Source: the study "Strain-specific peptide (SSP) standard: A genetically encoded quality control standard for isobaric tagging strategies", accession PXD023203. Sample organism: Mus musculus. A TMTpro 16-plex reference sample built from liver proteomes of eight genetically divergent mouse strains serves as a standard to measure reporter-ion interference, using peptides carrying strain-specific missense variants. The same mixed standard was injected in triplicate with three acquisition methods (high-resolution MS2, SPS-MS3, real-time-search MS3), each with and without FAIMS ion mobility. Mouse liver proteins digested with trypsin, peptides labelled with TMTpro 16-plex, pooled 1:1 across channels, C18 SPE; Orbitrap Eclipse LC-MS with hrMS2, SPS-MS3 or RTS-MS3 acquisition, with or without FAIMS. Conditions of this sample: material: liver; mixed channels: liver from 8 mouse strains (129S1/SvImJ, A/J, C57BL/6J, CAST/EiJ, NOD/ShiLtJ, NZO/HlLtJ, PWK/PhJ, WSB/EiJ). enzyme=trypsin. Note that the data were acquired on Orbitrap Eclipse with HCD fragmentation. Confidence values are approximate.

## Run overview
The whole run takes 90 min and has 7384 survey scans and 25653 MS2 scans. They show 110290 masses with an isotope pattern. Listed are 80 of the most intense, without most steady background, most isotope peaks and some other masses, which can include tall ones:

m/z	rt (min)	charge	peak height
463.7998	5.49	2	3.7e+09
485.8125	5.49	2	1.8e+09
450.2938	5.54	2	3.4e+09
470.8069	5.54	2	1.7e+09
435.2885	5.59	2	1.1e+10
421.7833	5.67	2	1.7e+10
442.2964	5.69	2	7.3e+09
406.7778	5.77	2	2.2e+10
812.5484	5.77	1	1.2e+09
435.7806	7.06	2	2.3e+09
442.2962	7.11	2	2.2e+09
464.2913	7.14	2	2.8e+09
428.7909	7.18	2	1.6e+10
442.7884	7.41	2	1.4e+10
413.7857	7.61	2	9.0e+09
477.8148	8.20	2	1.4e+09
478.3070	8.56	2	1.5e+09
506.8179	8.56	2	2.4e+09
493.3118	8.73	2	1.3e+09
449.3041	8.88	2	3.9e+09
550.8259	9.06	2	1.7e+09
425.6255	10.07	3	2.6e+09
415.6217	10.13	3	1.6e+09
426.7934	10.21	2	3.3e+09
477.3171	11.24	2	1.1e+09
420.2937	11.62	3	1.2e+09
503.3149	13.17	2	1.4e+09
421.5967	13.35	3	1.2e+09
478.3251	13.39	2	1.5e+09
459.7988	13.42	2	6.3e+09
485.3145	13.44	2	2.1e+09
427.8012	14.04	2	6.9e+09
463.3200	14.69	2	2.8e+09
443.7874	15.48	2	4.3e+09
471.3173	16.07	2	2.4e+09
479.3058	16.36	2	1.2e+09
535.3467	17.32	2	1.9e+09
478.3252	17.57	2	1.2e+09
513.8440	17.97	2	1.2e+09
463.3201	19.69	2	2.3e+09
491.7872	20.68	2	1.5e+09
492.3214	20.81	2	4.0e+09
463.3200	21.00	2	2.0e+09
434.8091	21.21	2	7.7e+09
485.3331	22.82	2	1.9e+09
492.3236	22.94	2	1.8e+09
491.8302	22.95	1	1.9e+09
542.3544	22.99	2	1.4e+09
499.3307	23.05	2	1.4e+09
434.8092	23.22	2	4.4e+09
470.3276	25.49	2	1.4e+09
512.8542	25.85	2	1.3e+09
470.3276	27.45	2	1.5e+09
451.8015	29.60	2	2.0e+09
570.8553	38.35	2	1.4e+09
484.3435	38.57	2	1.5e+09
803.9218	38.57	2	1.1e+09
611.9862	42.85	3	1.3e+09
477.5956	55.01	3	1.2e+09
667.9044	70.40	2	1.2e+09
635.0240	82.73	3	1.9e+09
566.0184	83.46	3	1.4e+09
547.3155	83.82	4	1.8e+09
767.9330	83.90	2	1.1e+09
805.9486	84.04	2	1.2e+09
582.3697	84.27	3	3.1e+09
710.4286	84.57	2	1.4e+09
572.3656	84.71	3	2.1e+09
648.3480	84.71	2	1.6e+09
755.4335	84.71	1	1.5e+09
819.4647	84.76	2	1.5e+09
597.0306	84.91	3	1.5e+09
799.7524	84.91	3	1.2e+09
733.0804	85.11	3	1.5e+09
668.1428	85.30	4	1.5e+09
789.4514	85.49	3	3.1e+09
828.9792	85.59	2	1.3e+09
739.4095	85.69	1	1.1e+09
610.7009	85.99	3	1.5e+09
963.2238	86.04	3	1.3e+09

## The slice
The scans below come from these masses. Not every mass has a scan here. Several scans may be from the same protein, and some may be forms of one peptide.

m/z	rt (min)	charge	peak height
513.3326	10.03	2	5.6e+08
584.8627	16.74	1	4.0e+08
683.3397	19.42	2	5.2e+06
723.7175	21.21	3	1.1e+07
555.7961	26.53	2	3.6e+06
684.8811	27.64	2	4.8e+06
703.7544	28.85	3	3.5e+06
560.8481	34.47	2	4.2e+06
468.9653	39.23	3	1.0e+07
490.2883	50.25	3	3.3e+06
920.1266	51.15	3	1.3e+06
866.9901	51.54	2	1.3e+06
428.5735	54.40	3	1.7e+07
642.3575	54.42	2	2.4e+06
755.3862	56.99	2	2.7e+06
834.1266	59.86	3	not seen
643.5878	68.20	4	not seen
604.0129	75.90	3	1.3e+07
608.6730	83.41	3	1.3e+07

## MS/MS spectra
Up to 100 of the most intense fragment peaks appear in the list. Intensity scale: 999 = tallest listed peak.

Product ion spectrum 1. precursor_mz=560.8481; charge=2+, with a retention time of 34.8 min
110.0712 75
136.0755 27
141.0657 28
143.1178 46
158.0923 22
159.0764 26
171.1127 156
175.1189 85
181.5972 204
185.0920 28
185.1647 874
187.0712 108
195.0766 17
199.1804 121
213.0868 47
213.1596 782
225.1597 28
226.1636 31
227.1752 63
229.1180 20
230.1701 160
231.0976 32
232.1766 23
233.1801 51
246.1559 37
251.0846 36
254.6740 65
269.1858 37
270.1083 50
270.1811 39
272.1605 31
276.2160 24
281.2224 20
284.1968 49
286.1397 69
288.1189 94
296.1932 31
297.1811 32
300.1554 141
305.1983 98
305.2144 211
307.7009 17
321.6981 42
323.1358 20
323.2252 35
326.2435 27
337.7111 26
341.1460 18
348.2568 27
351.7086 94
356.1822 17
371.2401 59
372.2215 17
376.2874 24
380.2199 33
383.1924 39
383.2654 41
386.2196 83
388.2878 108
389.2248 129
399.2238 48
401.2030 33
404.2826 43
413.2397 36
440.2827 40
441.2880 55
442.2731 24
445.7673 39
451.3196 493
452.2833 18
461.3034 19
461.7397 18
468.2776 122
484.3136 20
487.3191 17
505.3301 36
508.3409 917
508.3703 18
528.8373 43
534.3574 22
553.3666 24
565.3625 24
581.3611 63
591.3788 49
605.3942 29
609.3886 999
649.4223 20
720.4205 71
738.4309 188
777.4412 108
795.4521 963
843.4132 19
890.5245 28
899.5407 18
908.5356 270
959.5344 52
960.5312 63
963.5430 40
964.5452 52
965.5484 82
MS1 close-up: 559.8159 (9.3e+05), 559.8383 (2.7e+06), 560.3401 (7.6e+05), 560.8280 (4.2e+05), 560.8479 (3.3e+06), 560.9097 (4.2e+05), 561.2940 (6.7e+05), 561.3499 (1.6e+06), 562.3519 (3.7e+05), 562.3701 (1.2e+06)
Explained peaks: 451.3196 -> y1, 508.3409 -> y2, 609.3886 -> y3, 738.4309 -> y4, 795.4521 -> y5, 908.5356 -> y6, 213.1596 -> b2, 326.2435 -> b3, 383.2654 -> b4, 591.3788 -> y3-H2O, 720.4205 -> y4-H2O, 777.4412 -> y5-H2O, 389.2248 -> y5-H2O²⁺, 890.5245 -> y6-H2O, 445.7673 -> y6-H2O²⁺, 185.1647 -> a2, 141.0657 -> internal TG-H2O, 143.1178 -> internal LG-CO, 159.0764 -> internal TG, 171.1127 -> internal LG, 187.0712 -> internal GE, 199.1804 -> internal LL-CO, 213.0868 -> internal ET-H2O, 227.1752 -> internal LL, 231.0976 -> internal ET, 270.1083 -> internal GET-H2O, 284.1968 -> internal LLG, 288.1189 -> internal GET, 300.1554 -> internal LGE, 401.2030 -> internal LGET, 413.2397 -> internal LLGE, 305.2144 -> whole tag
Peptide matches:
* VLLGETGK[TMTpro] (confidence 99%)
Source protein: Small ribosomal subunit protein uS17 (Rps11, P62281)

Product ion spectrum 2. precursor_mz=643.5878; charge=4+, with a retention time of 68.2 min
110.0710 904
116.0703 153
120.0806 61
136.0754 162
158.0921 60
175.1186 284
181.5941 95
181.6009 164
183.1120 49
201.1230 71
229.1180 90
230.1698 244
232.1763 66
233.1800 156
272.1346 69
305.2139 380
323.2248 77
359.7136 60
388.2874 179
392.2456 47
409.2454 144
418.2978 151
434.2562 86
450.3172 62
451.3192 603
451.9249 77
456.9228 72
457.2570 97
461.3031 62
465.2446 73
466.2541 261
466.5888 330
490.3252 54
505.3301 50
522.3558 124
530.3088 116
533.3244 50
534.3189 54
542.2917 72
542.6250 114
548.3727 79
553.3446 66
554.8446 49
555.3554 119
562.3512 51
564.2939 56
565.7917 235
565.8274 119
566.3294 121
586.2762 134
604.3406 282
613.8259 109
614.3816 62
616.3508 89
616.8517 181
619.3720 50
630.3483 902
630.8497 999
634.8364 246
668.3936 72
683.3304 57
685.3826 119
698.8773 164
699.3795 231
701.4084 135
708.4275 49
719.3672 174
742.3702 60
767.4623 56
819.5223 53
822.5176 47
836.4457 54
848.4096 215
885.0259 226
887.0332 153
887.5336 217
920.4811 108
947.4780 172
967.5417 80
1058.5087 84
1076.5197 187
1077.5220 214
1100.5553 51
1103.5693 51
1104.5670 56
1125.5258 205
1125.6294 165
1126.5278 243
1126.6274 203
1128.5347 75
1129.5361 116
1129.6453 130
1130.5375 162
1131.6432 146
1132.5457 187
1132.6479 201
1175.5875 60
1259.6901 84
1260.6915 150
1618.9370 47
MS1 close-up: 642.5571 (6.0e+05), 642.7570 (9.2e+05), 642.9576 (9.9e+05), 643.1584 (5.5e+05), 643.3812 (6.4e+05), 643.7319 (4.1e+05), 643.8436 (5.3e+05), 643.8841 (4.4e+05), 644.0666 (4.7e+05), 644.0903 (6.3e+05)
Explained peaks: 175.1186 -> y1, 604.3406 -> y5, 719.3672 -> y6, 848.4096 -> y7, 947.4780 -> y8, 1076.5197 -> y9, 1175.5875 -> y10, 1077.5220 -> y18²⁺, 418.2978 -> b1, 409.2454 -> b4²⁺, 530.3088 -> b6²⁺, 565.8274 -> b7²⁺, 1259.6901 -> b8, 630.3483 -> b8²⁺, 698.8773 -> b9²⁺, 466.2541 -> b9³⁺, 542.2917 -> b11³⁺, 158.0921 -> y1-NH3, 272.1346 -> y2-NH3, 1058.5087 -> y9-H2O, 465.2446 -> internal HVEV, 110.0710 -> H immonium, 305.2139 -> whole tag, 466.5888 -> b9³⁺+i, 542.6250 -> b11³⁺+i, 566.3294 -> b7²⁺+i, 630.8497 -> b8²⁺+i, 699.3795 -> b9²⁺+i
Peptide matches:
* [TMTpro]-LRQDLEAEHVEVEDTTLNR (confidence 99%)
Source protein: BolA-like protein 2 (Bola2, Q8BGS2)

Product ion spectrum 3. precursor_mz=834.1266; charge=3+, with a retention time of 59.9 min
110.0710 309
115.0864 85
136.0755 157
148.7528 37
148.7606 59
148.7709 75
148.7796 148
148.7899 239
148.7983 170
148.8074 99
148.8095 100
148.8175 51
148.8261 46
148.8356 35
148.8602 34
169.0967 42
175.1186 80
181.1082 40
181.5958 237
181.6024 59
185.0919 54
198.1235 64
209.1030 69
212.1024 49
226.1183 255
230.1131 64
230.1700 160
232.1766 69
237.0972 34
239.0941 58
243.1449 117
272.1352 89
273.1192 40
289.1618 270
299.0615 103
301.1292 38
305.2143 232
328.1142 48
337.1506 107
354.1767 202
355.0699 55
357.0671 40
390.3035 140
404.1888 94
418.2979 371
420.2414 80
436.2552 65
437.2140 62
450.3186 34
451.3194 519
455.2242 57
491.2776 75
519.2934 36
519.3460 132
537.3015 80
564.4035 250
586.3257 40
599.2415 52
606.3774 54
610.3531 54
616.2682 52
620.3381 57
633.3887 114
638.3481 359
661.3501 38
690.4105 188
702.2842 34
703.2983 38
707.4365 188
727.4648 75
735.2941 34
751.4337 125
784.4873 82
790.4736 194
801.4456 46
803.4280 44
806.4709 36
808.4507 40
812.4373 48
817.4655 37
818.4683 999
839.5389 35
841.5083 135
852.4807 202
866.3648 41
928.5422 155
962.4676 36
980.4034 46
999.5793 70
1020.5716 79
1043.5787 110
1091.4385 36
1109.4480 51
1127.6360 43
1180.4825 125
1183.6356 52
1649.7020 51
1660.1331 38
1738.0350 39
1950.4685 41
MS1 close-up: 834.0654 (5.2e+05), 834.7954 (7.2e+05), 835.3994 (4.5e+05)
Explained peaks: 451.3194 -> y1, 564.4035 -> y2, 727.4648 -> y3, 784.4873 -> y4, 841.5083 -> y5, 928.5422 -> y6, 999.5793 -> y7, 1127.6360 -> y9, 661.3501 -> y17³⁺, 418.2979 -> b1, 519.3460 -> b2, 633.3887 -> b3, 690.4105 -> b4, 818.4683 -> b5, 1043.5787 -> b7, 801.4456 -> b5-NH3, 390.3035 -> a1, 790.4736 -> a5, 212.1024 -> internal TGA-H2O, 230.1131 -> internal TGA, 273.1192 -> internal TNG, 354.1767 -> internal QPQ, 455.2242 -> internal PQQT, 136.0755 -> Y immonium, 305.2143 -> whole tag
Peptide matches:
* [TMTpro]-ITNGQPQQTTGAASGGYIK[TMTpro] (confidence 99%)
Source protein: Synaptosomal-associated protein 23 (Snap23, O09044)

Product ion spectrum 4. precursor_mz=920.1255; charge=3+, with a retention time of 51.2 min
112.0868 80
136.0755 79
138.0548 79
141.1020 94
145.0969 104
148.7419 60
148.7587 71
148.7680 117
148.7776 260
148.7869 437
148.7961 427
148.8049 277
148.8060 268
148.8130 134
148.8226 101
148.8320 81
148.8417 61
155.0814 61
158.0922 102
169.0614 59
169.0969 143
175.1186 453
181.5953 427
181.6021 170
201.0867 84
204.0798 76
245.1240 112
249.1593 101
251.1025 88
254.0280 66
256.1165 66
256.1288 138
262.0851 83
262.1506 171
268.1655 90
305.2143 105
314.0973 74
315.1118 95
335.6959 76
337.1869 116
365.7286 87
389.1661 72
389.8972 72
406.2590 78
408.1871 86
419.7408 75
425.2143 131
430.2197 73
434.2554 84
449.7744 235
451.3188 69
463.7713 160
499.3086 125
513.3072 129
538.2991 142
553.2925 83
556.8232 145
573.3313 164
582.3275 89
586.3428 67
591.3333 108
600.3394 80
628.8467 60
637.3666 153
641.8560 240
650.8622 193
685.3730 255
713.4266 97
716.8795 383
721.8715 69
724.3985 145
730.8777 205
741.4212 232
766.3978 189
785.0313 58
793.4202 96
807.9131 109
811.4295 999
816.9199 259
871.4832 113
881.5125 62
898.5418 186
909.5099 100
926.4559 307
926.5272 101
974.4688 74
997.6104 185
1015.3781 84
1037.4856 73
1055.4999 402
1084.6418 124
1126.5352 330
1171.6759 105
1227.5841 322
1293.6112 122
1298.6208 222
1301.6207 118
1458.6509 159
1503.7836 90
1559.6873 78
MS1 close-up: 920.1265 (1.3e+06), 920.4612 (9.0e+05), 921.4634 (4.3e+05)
Explained peaks: 175.1186 -> y1, 262.1506 -> y2, 425.2143 -> y3, 538.2991 -> y4, 637.3666 -> y5, 724.3985 -> y6, 811.4295 -> y7, 926.4559 -> y8, 1055.4999 -> y9, 1126.5352 -> y10, 1227.5841 -> y11, 1298.6208 -> y12, 1458.6509 -> y13, 1559.6873 -> y14, 434.2554 -> b1, 463.7713 -> b6²⁺, 513.3072 -> b7²⁺, 556.8232 -> b8²⁺, 600.3394 -> b9²⁺, 650.8622 -> b10²⁺, 730.8777 -> b11²⁺, 766.3978 -> b12²⁺, 816.9199 -> b13²⁺, 974.4688 -> b16²⁺, 158.0922 -> y1-NH3, 245.1240 -> y2-NH3, 408.1871 -> y3-NH3, 793.4202 -> y7-H2O, 1037.4856 -> y9-H2O, 573.3313 -> b2-NH3, 335.6959 -> b3-NH3²⁺, 741.4212 -> b4-NH3, 419.7408 -> b5-NH3²⁺, 909.5099 -> b6-NH3, 591.3333 -> b9-H2O²⁺, 641.8560 -> b10-H2O²⁺, 721.8715 -> b11-H2O²⁺, 807.9131 -> b13-H2O²⁺, 406.2590 -> a1, 141.1020 -> internal PA-CO, 169.0969 -> internal PA, 201.0867 -> internal AE, 251.1025 -> internal YS, 262.0851 -> internal TC[Carbamidomethyl], 268.1655 -> internal PAV, 337.1869 -> internal PAPA, 389.1661 -> internal DSSV, 112.0868 -> R-NH3 immonium, 136.0755 -> Y immonium, 305.2143 -> whole tag
Peptide matches:
* [TMTpro]-ERPAPAVSSTC[Carbamidomethyl]ATAEDSSVLYSR (confidence 99%)
Source protein: Bifunctional glutamate/proline--tRNA ligase (Eprs1, Q8CGC7)

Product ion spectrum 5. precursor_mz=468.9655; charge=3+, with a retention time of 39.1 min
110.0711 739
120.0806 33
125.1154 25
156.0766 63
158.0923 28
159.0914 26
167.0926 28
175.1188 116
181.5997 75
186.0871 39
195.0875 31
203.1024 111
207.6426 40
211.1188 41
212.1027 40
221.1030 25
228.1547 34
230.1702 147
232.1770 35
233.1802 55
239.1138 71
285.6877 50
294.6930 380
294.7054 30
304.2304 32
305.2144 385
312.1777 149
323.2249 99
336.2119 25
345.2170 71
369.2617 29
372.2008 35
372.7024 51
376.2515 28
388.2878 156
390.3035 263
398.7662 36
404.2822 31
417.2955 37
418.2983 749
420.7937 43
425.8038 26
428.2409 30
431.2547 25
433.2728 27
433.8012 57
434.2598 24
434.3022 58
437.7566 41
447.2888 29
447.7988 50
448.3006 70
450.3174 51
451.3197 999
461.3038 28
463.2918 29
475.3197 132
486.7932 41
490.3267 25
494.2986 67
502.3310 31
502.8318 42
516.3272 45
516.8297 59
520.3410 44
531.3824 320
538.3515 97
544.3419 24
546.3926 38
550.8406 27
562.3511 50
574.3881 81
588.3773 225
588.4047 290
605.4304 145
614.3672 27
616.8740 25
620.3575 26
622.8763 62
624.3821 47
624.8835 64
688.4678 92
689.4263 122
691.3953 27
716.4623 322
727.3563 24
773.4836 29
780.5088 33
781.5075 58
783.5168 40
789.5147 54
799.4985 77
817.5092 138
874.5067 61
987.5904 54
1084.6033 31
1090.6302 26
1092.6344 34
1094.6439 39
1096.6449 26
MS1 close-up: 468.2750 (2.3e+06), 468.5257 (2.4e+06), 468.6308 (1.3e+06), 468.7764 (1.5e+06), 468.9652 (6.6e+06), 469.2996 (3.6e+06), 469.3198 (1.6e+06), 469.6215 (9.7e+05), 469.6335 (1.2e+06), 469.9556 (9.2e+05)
Explained peaks: 451.3197 -> y1, 588.3773 -> y2, 294.6930 -> y2²⁺, 689.4263 -> y3, 345.2170 -> y3²⁺, 874.5067 -> y5, 437.7566 -> y5²⁺, 987.5904 -> y6, 494.2986 -> y6²⁺, 418.2983 -> b1, 531.3824 -> b2, 588.4047 -> b3, 716.4623 -> b4, 817.5092 -> b5, 336.2119 -> y3-H2O²⁺, 799.4985 -> b5-H2O, 390.3035 -> a1, 688.4678 -> a4, 789.5147 -> a5, 463.2918 -> prec-NH3³⁺, 158.0923 -> internal GQ-CO, 186.0871 -> internal GQ, 211.1188 -> internal TH-CO, 221.1030 -> internal TH-H2O, 239.1138 -> internal TH, 110.0711 -> H immonium, 305.2144 -> whole tag
Peptide matches:
* [TMTpro]-ILGQTHK[TMTpro] (confidence 99%)
Source protein: Glucose-6-phosphatase catalytic subunit 1 (G6pc1, P35576)

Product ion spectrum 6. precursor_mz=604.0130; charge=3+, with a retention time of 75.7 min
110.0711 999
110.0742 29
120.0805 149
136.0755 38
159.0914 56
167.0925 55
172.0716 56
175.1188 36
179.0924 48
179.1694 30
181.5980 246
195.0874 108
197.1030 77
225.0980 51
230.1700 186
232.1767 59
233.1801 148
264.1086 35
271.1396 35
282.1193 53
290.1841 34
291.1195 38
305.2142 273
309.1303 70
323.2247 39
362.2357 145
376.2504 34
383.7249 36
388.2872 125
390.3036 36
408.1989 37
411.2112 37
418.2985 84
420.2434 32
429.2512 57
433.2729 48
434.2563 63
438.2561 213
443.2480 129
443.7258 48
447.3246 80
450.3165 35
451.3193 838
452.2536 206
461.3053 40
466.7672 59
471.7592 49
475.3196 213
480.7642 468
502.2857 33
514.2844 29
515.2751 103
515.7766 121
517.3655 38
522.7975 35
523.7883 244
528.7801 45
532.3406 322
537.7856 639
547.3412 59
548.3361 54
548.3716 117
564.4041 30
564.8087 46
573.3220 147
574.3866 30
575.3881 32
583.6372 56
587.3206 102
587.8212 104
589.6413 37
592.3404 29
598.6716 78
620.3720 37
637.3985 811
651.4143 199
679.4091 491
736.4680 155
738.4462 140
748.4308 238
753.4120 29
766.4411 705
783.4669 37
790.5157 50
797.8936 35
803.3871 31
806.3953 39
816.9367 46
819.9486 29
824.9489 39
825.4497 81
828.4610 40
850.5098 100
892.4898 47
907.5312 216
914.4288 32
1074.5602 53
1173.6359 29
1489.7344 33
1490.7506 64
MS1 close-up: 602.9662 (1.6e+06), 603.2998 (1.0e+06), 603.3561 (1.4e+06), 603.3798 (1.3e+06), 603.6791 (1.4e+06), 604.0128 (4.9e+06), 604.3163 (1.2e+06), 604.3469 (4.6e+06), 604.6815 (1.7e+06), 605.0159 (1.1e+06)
Explained peaks: 451.3193 -> y1, 637.3985 -> y2, 736.4680 -> y3, 850.5098 -> y4, 907.5312 -> y5, 522.7975 -> y6²⁺, 362.2357 -> b1, 475.3196 -> b2, 532.3406 -> b3, 679.4091 -> b4, 766.4411 -> b5, 452.2536 -> b6²⁺, 480.7642 -> b7²⁺, 1074.5602 -> b8, 537.7856 -> b8²⁺, 1173.6359 -> b9, 587.3206 -> b9²⁺, 620.3720 -> y2-NH3, 514.2844 -> y6-NH3²⁺, 748.4308 -> b5-H2O, 443.2480 -> b6-H2O²⁺, 471.7592 -> b7-H2O²⁺, 528.7801 -> b8-H2O²⁺, 447.3246 -> a2, 651.4143 -> a4, 738.4462 -> a5, 167.0925 -> internal HG-CO, 172.0716 -> internal GN, 195.0874 -> internal HG, 197.1030 -> internal SH-CO, 225.0980 -> internal SH, 264.1086 -> internal SHG-H2O, 271.1396 -> internal GNV, 282.1193 -> internal SHG, 309.1303 -> internal HGN, 408.1989 -> internal HGNV, 110.0711 -> H immonium, 120.0805 -> F immonium, 159.0914 -> W immonium, 305.2142 -> whole tag, 587.8212 -> b9²⁺+i
Peptide matches:
* [TMTpro]-GIGFSHGNVWK[TMTpro] (confidence 99%)
Source protein: Cytochrome P450 2C40 (Cyp2c40, P56657)

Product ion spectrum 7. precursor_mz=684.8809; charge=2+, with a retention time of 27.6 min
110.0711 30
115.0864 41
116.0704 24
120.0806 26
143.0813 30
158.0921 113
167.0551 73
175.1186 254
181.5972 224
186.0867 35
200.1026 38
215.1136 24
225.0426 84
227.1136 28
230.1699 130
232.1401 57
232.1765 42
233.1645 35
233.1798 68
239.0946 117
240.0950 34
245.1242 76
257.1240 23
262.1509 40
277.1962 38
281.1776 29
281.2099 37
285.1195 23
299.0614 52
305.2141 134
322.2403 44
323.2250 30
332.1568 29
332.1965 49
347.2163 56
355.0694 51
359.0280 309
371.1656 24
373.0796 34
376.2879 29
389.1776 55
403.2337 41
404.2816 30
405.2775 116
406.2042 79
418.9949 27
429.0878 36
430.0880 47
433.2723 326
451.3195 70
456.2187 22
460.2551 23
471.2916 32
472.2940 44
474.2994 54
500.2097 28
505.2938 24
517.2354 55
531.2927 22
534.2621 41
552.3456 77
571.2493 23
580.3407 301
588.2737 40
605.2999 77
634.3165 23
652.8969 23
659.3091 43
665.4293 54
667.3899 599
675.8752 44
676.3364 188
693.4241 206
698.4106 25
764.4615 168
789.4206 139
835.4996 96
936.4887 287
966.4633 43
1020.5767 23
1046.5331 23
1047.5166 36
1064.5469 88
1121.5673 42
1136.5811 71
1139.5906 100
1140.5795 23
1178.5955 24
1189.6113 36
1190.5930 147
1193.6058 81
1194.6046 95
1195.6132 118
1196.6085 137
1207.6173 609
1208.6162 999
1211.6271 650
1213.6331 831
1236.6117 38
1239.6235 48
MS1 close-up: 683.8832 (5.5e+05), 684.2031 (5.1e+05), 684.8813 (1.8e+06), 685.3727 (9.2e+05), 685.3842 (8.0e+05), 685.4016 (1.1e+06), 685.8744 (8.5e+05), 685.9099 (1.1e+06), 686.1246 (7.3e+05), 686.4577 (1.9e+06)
Explained peaks: 175.1186 -> y1, 262.1509 -> y2, 406.2042 -> y4, 534.2621 -> y5, 605.2999 -> y6, 676.3364 -> y7, 789.4206 -> y8, 936.4887 -> y9, 433.2723 -> b1, 580.3407 -> b2, 693.4241 -> b3, 764.4615 -> b4, 835.4996 -> b5, 1020.5767 -> b7, 158.0921 -> y1-NH3, 245.1242 -> y2-NH3, 332.1568 -> y3-NH3, 389.1776 -> y4-NH3, 517.2354 -> y5-NH3, 588.2737 -> y6-NH3, 659.3091 -> y7-NH3, 405.2775 -> a1, 552.3456 -> a2, 665.4293 -> a3, 675.8752 -> prec-H2O²⁺, 257.1240 -> internal AQG, 332.1965 -> internal FIA, 403.2337 -> internal FIAA, 120.0806 -> F immonium, 305.2141 -> whole tag
Peptide matches:
* [TMTpro]-QFIAAQGSSR (confidence 99%)
Source protein: Bifunctional glutamate/proline--tRNA ligase (Eprs1, Q8CGC7)

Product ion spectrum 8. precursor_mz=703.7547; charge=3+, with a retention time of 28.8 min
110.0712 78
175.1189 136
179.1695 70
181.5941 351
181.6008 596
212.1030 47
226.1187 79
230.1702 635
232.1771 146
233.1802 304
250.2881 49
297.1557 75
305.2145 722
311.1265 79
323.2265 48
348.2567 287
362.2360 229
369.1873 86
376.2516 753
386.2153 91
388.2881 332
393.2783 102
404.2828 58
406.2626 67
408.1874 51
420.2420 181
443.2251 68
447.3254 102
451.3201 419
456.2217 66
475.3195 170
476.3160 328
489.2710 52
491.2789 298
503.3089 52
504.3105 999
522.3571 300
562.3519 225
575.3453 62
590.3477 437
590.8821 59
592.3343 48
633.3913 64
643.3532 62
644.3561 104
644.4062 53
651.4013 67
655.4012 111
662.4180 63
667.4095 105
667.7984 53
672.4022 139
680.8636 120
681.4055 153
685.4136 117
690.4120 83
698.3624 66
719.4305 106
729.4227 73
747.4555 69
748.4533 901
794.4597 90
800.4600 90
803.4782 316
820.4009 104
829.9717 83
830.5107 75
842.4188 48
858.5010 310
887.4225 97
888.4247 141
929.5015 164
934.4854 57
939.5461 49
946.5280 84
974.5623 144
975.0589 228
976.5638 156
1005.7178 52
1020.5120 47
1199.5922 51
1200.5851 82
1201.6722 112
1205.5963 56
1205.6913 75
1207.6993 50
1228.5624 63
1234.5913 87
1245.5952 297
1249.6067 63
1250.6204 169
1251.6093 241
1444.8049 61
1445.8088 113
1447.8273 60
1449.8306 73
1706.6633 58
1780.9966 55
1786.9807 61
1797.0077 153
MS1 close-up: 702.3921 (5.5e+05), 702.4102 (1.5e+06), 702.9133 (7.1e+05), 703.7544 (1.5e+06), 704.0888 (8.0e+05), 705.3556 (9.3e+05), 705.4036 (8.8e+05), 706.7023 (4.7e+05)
Explained peaks: 451.3201 -> y1, 522.3571 -> y2, 651.4013 -> y3, 748.4533 -> y4, 590.8821 -> y5²⁺, 655.4012 -> y6²⁺, 719.4305 -> y8²⁺, 803.4782 -> y10²⁺, 376.2516 -> b1, 504.3105 -> b2, 672.4022 -> b4, 729.4227 -> b5, 800.4600 -> b6, 929.5015 -> b7, 681.4055 -> b8²⁺, 794.4597 -> b10²⁺, 829.9717 -> b11²⁺, 633.3913 -> y3-H2O, 858.5010 -> y11-H2O²⁺, 348.2567 -> a1, 476.3160 -> a2, 644.4062 -> a4, 226.1187 -> internal PAG, 297.1557 -> internal QPA, 690.4120 -> internal GAEK[TMTpro], 305.2145 -> whole tag
Peptide matches:
* [TMTpro]-AQPAGAEK[TMTpro]PEAK[TMTpro] (confidence 99%)
Source protein: Bifunctional glutamate/proline--tRNA ligase (Eprs1, Q8CGC7)

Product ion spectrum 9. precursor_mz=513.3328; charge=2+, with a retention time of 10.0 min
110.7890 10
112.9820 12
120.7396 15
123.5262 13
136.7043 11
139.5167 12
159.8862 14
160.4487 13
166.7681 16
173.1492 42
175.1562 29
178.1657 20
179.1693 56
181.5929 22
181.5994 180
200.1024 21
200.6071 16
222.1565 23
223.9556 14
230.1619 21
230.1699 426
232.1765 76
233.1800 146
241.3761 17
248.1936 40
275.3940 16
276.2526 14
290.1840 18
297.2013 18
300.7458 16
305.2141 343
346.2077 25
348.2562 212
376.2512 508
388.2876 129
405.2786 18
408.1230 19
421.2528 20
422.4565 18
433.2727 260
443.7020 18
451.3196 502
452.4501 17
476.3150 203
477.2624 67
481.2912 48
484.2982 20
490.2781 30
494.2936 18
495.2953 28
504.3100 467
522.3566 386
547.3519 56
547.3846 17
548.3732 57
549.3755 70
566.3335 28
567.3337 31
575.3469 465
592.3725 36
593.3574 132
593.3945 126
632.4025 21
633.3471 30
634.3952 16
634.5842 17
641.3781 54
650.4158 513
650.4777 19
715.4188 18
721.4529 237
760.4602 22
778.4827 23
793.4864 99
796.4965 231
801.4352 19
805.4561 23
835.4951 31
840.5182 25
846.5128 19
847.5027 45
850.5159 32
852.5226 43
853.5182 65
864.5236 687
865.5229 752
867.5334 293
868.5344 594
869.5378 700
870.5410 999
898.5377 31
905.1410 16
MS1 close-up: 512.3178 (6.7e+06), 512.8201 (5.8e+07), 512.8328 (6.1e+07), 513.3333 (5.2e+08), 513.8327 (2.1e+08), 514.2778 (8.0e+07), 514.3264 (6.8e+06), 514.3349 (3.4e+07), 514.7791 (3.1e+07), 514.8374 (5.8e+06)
Explained peaks: no ion series assigned
Peptide matches: no confident match

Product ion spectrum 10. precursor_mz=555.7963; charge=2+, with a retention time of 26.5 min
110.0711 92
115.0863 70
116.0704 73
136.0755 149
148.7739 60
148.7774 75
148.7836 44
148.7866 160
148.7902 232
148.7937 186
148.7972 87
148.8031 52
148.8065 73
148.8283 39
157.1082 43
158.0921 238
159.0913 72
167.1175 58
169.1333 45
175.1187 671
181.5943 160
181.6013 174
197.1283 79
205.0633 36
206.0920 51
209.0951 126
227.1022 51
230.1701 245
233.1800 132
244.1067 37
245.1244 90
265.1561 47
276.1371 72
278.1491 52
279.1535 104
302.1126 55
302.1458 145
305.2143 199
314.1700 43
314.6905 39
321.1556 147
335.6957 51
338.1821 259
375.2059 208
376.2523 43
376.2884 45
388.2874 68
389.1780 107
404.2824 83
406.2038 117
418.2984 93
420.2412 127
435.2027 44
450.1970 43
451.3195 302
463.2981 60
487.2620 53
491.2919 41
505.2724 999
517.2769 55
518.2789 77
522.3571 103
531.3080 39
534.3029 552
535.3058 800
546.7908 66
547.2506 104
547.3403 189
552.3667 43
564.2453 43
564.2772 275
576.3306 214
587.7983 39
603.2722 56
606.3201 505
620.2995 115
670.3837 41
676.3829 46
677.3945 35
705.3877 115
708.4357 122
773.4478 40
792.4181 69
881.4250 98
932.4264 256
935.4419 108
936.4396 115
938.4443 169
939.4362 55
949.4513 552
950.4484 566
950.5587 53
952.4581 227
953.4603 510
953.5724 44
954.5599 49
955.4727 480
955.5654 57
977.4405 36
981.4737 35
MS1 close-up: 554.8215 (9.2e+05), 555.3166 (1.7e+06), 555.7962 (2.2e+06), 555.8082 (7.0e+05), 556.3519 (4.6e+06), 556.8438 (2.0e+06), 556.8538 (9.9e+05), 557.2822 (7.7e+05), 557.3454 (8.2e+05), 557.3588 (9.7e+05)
Explained peaks: 175.1187 -> y1, 406.2038 -> y4, 505.2724 -> y5, 620.2995 -> y6, 491.2919 -> b1, 606.3201 -> b2, 705.3877 -> b3, 792.4181 -> b4, 157.1082 -> y1-H2O, 158.0921 -> y1-NH3, 245.1244 -> y2-NH3, 302.1458 -> y3-NH3, 389.1780 -> y4-NH3, 487.2620 -> y5-H2O, 603.2722 -> y6-NH3, 463.2981 -> a1, 677.3945 -> a3, 546.7908 -> prec-H2O²⁺, 159.0913 -> W immonium, 305.2143 -> whole tag
Peptide matches:
* [TMTpro]-WDVSGSR (confidence 98%)
Source protein: a variant or close relative of Bifunctional glutamate/proline--tRNA ligase (Eprs1, Q8CGC7)

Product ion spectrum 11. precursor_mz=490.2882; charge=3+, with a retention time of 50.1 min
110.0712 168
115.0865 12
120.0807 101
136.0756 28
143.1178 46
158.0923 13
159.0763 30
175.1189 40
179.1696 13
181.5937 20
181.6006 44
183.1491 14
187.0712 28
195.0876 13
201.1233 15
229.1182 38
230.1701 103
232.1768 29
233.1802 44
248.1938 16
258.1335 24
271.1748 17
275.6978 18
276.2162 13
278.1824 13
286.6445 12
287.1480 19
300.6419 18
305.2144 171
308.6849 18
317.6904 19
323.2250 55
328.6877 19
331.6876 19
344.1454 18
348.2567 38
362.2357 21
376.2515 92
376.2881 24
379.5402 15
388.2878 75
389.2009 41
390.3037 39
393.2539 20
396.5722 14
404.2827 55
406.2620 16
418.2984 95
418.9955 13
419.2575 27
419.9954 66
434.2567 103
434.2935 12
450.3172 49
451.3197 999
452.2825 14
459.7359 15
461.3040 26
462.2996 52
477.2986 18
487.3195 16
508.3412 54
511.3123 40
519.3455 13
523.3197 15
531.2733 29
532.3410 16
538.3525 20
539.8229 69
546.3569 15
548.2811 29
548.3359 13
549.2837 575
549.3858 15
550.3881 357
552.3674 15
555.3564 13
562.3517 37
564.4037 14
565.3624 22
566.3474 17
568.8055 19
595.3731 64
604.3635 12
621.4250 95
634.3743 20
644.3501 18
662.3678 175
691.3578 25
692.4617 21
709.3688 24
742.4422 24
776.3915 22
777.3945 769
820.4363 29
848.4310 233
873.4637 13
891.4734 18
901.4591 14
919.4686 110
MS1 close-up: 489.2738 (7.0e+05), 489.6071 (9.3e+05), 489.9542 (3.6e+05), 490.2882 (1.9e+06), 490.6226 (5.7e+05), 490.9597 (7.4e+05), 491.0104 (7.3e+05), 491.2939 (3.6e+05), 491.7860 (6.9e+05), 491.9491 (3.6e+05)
Explained peaks: 451.3197 -> y1, 550.3881 -> y2, 275.6978 -> y2²⁺, 621.4250 -> y3, 692.4617 -> y4, 434.2567 -> b1, 549.2837 -> b2, 662.3678 -> b3, 777.3945 -> b4, 848.4310 -> b5, 919.4686 -> b6, 434.2935 -> y1-NH3, 531.2733 -> b2-H2O, 901.4591 -> b6-H2O, 406.2620 -> a1, 634.3743 -> a3, 820.4363 -> a5, 891.4734 -> a6, 159.0763 -> internal DA-CO, 187.0712 -> internal DA, 201.1233 -> internal DI-CO, 229.1182 -> internal DI, 344.1454 -> internal DID, 305.2144 -> whole tag
Peptide matches:
* [TMTpro]-EDIDAAVK[TMTpro] (confidence 99%)
Source protein: Bifunctional glutamate/proline--tRNA ligase (Eprs1, Q8CGC7)

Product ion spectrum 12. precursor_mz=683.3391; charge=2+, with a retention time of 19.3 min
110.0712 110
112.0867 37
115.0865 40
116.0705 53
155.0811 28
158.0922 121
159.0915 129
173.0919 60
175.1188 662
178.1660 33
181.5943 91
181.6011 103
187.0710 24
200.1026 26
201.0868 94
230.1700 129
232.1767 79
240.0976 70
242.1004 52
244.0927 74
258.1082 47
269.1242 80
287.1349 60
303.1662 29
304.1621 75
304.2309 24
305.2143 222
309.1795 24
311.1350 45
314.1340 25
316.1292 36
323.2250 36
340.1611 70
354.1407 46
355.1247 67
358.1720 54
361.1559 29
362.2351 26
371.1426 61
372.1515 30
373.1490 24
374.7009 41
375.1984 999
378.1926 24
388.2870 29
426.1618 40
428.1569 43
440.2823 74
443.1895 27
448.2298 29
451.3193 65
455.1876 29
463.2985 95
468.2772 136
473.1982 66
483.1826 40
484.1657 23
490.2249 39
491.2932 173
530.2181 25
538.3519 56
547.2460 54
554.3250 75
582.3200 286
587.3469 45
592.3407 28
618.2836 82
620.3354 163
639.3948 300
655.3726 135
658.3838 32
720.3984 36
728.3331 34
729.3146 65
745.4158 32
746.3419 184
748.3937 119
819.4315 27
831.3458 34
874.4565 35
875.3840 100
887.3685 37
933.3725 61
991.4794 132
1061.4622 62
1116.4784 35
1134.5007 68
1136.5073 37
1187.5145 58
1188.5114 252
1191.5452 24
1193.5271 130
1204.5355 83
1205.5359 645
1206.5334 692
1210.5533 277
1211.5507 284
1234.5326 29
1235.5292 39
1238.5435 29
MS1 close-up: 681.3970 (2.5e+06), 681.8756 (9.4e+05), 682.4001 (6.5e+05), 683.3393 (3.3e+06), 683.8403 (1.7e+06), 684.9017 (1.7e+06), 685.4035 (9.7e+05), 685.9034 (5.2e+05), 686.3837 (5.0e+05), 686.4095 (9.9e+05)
Explained peaks: 175.1188 -> y1, 304.1621 -> y2, 375.1984 -> y3, 490.2249 -> y4, 547.2460 -> y5, 618.2836 -> y6, 746.3419 -> y7, 875.3840 -> y8, 491.2932 -> b1, 620.3354 -> b2, 748.3937 -> b3, 819.4315 -> b4, 991.4794 -> b6, 158.0922 -> y1-NH3, 287.1349 -> y2-NH3, 358.1720 -> y3-NH3, 473.1982 -> y4-NH3, 530.2181 -> y5-NH3, 728.3331 -> y7-H2O, 729.3146 -> y7-NH3, 463.2985 -> a1, 592.3407 -> a2, 720.3984 -> a3, 244.0927 -> internal AGD, 372.1515 -> internal QAGD, 112.0867 -> R-NH3 immonium, 159.0915 -> W immonium, 305.2143 -> whole tag
Peptide matches:
* [TMTpro]-WEQAGDAER (confidence 99%)
Source protein: a variant or close relative of H-2 class I histocompatibility antigen, Q10 alpha chain (H2-Q10, P01898)

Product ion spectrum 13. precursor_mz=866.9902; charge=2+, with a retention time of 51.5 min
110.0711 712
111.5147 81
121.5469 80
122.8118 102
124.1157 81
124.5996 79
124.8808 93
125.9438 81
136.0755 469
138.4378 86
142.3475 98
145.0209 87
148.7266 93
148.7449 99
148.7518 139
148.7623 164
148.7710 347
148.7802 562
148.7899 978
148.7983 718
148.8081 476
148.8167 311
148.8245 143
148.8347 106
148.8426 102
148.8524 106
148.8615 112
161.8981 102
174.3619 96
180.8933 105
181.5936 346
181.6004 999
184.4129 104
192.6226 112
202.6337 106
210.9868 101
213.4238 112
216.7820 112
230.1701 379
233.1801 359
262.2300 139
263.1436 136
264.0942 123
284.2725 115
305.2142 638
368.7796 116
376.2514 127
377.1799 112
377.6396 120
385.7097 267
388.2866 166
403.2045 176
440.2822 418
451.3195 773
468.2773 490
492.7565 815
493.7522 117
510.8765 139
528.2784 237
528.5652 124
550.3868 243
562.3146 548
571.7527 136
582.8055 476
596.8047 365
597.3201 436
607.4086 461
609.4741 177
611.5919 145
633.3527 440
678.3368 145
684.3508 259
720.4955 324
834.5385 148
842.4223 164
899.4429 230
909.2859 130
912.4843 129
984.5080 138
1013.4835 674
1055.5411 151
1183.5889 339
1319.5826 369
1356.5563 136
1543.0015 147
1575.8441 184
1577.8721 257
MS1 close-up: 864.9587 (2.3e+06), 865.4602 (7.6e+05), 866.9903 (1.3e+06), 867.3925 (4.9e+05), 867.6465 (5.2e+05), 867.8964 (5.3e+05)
Explained peaks: 451.3195 -> y1, 550.3868 -> y2, 607.4086 -> y3, 720.4955 -> y4, 834.5385 -> y5, 633.3527 -> y10²⁺, 468.2773 -> b1, 597.3201 -> b2, 684.3508 -> b3, 842.4223 -> b5, 899.4429 -> b6, 1013.4835 -> b7, 1183.5889 -> b9, 440.2822 -> a1, 136.0755 -> Y immonium, 305.2142 -> whole tag
Peptide matches:
* [TMTpro]-YESGTGNLGVK[TMTpro] (confidence 99%)
Source protein: Uncharacterized protein C1orf50 homolog (Q5EBG8)

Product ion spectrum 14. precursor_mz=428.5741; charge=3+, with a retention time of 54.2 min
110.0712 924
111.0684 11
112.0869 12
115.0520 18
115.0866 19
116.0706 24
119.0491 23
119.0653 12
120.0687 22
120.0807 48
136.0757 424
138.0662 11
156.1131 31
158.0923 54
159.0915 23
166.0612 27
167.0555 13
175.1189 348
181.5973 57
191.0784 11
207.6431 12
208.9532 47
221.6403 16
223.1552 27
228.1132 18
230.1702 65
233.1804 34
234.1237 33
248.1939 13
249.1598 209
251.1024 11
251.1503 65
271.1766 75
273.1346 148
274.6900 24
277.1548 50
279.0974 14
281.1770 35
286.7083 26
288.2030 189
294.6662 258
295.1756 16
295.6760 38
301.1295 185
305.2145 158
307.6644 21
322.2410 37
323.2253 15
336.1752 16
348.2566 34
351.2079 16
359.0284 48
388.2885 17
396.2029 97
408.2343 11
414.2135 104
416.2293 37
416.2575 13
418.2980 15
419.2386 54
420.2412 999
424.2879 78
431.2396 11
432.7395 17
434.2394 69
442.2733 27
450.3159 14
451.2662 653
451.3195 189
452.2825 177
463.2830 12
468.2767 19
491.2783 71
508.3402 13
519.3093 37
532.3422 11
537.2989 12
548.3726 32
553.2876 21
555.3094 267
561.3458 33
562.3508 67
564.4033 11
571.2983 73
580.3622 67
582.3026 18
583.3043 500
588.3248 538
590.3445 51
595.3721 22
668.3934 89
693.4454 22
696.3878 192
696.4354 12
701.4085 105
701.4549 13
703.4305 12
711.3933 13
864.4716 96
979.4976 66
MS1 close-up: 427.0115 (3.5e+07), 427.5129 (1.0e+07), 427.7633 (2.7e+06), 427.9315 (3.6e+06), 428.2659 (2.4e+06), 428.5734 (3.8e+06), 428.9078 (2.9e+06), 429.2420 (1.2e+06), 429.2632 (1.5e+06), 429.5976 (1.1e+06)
Explained peaks: 175.1189 -> y1, 288.2030 -> y2, 451.2662 -> y3, 588.3248 -> y4, 294.6662 -> y4²⁺, 701.4085 -> y5, 351.2079 -> y5²⁺, 864.4716 -> y6, 432.7395 -> y6²⁺, 420.2412 -> b1, 583.3043 -> b2, 696.3878 -> b3, 158.0923 -> y1-NH3, 271.1766 -> y2-NH3, 434.2394 -> y3-NH3, 571.2983 -> y4-NH3, 668.3934 -> a3, 223.1552 -> internal LH-CO, 249.1598 -> internal YL-CO, 251.1503 -> internal LH, 273.1346 -> internal HY-CO, 277.1548 -> internal YL, 301.1295 -> internal HY, 414.2135 -> internal YLH, 110.0712 -> H immonium, 112.0869 -> R-NH3 immonium, 136.0757 -> Y immonium, 305.2145 -> whole tag
Peptide matches:
* [TMTpro]-DYLHYIR (confidence 99%)
Source protein: Small ribosomal subunit protein uS17 (Rps11, P62281)

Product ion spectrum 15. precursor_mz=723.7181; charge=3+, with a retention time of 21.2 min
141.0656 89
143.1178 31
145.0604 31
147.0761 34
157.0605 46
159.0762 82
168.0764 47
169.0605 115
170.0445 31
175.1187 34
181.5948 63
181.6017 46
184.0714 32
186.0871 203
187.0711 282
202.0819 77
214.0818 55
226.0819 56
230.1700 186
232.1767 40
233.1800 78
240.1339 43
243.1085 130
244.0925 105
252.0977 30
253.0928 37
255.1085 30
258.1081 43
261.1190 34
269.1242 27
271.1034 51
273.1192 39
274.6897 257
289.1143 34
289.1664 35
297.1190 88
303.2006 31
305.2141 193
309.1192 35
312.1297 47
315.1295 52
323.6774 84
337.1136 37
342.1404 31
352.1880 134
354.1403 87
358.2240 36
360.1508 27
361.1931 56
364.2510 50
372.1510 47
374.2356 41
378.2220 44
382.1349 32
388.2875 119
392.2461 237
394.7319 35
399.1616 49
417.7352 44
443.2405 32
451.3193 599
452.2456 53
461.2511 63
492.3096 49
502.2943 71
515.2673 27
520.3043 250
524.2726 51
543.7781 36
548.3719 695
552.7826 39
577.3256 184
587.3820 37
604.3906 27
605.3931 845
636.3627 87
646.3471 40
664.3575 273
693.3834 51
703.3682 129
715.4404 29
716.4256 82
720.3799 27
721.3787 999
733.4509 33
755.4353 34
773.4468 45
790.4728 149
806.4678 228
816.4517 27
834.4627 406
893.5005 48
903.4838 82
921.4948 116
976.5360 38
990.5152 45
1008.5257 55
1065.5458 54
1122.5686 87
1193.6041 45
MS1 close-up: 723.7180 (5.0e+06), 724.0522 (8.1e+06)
Explained peaks: 451.3193 -> y1, 548.3719 -> y2, 274.6897 -> y2²⁺, 605.3931 -> y3, 303.2006 -> y3²⁺, 733.4509 -> y4, 790.4728 -> y5, 976.5360 -> y7, 392.2461 -> b1, 520.3043 -> b2, 577.3256 -> b3, 664.3575 -> b4, 721.3787 -> b5, 834.4627 -> b6, 921.4948 -> b7, 1008.5257 -> b8, 1065.5458 -> b9, 1122.5686 -> b10, 1193.6041 -> b11, 587.3820 -> y3-H2O, 715.4404 -> y4-H2O, 716.4256 -> y4-NH3, 773.4468 -> y5-NH3, 502.2943 -> b2-H2O, 646.3471 -> b4-H2O, 703.3682 -> b5-H2O, 816.4517 -> b6-H2O, 903.4838 -> b7-H2O, 990.5152 -> b8-H2O, 364.2510 -> a1, 492.3096 -> a2, 636.3627 -> a4, 693.3834 -> a5, 806.4678 -> a6, 893.5005 -> a7, 145.0604 -> internal GS, 159.0762 -> internal GE-CO, 169.0605 -> internal GE-H2O, 184.0714 -> internal GSG-H2O, 186.0871 -> internal QG, 187.0711 -> internal GE, 202.0819 -> internal GSG, 226.0819 -> internal GEG-H2O, 243.1085 -> internal GQG, 244.0925 -> internal GEG, 255.1085 -> internal QGS-H2O, 258.1081 -> internal AGE, 273.1192 -> internal QGS, 289.1143 -> internal SSGG, 297.1190 -> internal EGQ-H2O, 315.1295 -> internal EGQ, 372.1510 -> internal GEGQ, 305.2141 -> whole tag
Peptide matches:
* [TMTpro]-SQGSGLSSGGAGEGQGPK[TMTpro] (confidence 99%)
Source protein: Bifunctional glutamate/proline--tRNA ligase (Eprs1, Q8CGC7)

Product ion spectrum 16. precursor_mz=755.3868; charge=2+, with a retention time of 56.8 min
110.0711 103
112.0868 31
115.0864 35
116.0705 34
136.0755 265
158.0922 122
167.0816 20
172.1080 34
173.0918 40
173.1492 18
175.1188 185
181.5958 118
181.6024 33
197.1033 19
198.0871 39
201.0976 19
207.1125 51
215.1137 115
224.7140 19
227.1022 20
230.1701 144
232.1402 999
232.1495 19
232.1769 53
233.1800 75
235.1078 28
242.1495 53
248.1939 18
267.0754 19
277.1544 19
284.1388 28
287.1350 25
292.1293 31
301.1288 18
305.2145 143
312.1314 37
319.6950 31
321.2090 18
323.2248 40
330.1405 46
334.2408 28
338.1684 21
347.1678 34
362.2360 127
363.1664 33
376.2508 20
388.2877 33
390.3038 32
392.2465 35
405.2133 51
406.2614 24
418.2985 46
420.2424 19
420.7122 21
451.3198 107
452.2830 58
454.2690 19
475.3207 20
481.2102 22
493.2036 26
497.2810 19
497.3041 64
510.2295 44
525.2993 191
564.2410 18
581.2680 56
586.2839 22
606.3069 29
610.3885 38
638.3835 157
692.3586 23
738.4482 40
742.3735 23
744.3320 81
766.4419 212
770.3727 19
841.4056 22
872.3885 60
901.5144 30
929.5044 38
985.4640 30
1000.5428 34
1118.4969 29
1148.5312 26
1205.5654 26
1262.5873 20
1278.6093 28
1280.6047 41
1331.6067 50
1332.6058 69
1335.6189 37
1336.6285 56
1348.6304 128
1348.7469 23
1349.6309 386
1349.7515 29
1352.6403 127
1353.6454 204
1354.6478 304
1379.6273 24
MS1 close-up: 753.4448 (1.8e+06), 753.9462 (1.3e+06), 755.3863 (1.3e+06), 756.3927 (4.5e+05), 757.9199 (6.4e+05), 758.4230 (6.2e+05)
Explained peaks: 175.1188 -> y1, 232.1402 -> y2, 347.1678 -> y3, 510.2295 -> y4, 581.2680 -> y5, 744.3320 -> y6, 872.3885 -> y7, 1148.5312 -> y9, 362.2360 -> b1, 525.2993 -> b2, 638.3835 -> b3, 766.4419 -> b4, 929.5044 -> b5, 1000.5428 -> b6, 158.0922 -> y1-NH3, 215.1137 -> y2-NH3, 330.1405 -> y3-NH3, 493.2036 -> y4-NH3, 564.2410 -> y5-NH3, 334.2408 -> a1, 497.3041 -> a2, 610.3885 -> a3, 738.4482 -> a4, 901.5144 -> a5, 207.1125 -> internal YA-CO, 235.1078 -> internal YA, 242.1495 -> internal LQ, 277.1544 -> internal YL, 292.1293 -> internal QY, 363.1664 -> internal QYA, 405.2133 -> internal YLQ, 112.0868 -> R-NH3 immonium, 136.0755 -> Y immonium, 305.2145 -> whole tag
Peptide matches:
* [TMTpro]-GYLQYAYDGR (confidence 99%)
Source protein: H-2 class I histocompatibility antigen, Q10 alpha chain (H2-Q10, P01898)

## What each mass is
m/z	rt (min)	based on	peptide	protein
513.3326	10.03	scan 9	unknown	-
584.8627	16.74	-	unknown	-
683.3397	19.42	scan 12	[TMTpro]-WEQAGDAER	a variant or close relative of H2-Q10
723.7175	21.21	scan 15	[TMTpro]-SQGSGLSSGGAGEGQGPK[TMTpro]	Eprs1
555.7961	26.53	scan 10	[TMTpro]-WDVSGSR	a variant or close relative of Eprs1
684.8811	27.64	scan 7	[TMTpro]-QFIAAQGSSR	Eprs1
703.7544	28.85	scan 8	[TMTpro]-AQPAGAEK[TMTpro]PEAK[TMTpro]	Eprs1
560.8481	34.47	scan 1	VLLGETGK[TMTpro]	Rps11
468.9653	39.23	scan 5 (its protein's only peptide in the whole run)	[TMTpro]-ILGQTHK[TMTpro]	G6pc1 (rests on one peptide)
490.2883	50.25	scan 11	[TMTpro]-EDIDAAVK[TMTpro]	Eprs1
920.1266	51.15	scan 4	[TMTpro]-ERPAPAVSSTC[Carbamidomethyl]ATAEDSSVLYSR	Eprs1
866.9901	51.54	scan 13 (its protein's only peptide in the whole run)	[TMTpro]-YESGTGNLGVK[TMTpro]	Uncharacterized protein C1orf50 homolog (Q5EBG8) (rests on one peptide)
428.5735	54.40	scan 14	[TMTpro]-DYLHYIR	Rps11
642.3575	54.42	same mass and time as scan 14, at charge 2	[TMTpro]-DYLHYIR	Rps11
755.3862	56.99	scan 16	[TMTpro]-GYLQYAYDGR	H2-Q10
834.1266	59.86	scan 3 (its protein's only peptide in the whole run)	[TMTpro]-ITNGQPQQTTGAASGGYIK[TMTpro]	Snap23 (rests on one peptide)
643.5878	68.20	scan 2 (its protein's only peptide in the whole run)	[TMTpro]-LRQDLEAEHVEVEDTTLNR	Bola2 (rests on one peptide)
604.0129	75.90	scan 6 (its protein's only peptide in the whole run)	[TMTpro]-GIGFSHGNVWK[TMTpro]	Cyp2c40 (rests on one peptide)
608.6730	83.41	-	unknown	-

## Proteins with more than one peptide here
- Scans 1 and 14: 2 peptides of Small ribosomal subunit protein uS17 (Rps11, P62281). These scans cover residues 23-30 and 91-97 of its 158 residues.
- Scans 4, 7, 8, 10, 11 and 15: 6 peptides of Bifunctional glutamate/proline--tRNA ligase (Eprs1, Q8CGC7) or of its close relatives.
- Scans 12 and 16: 2 peptides of H-2 class I histocompatibility antigen, Q10 alpha chain (H2-Q10, P01898) or of its close relatives.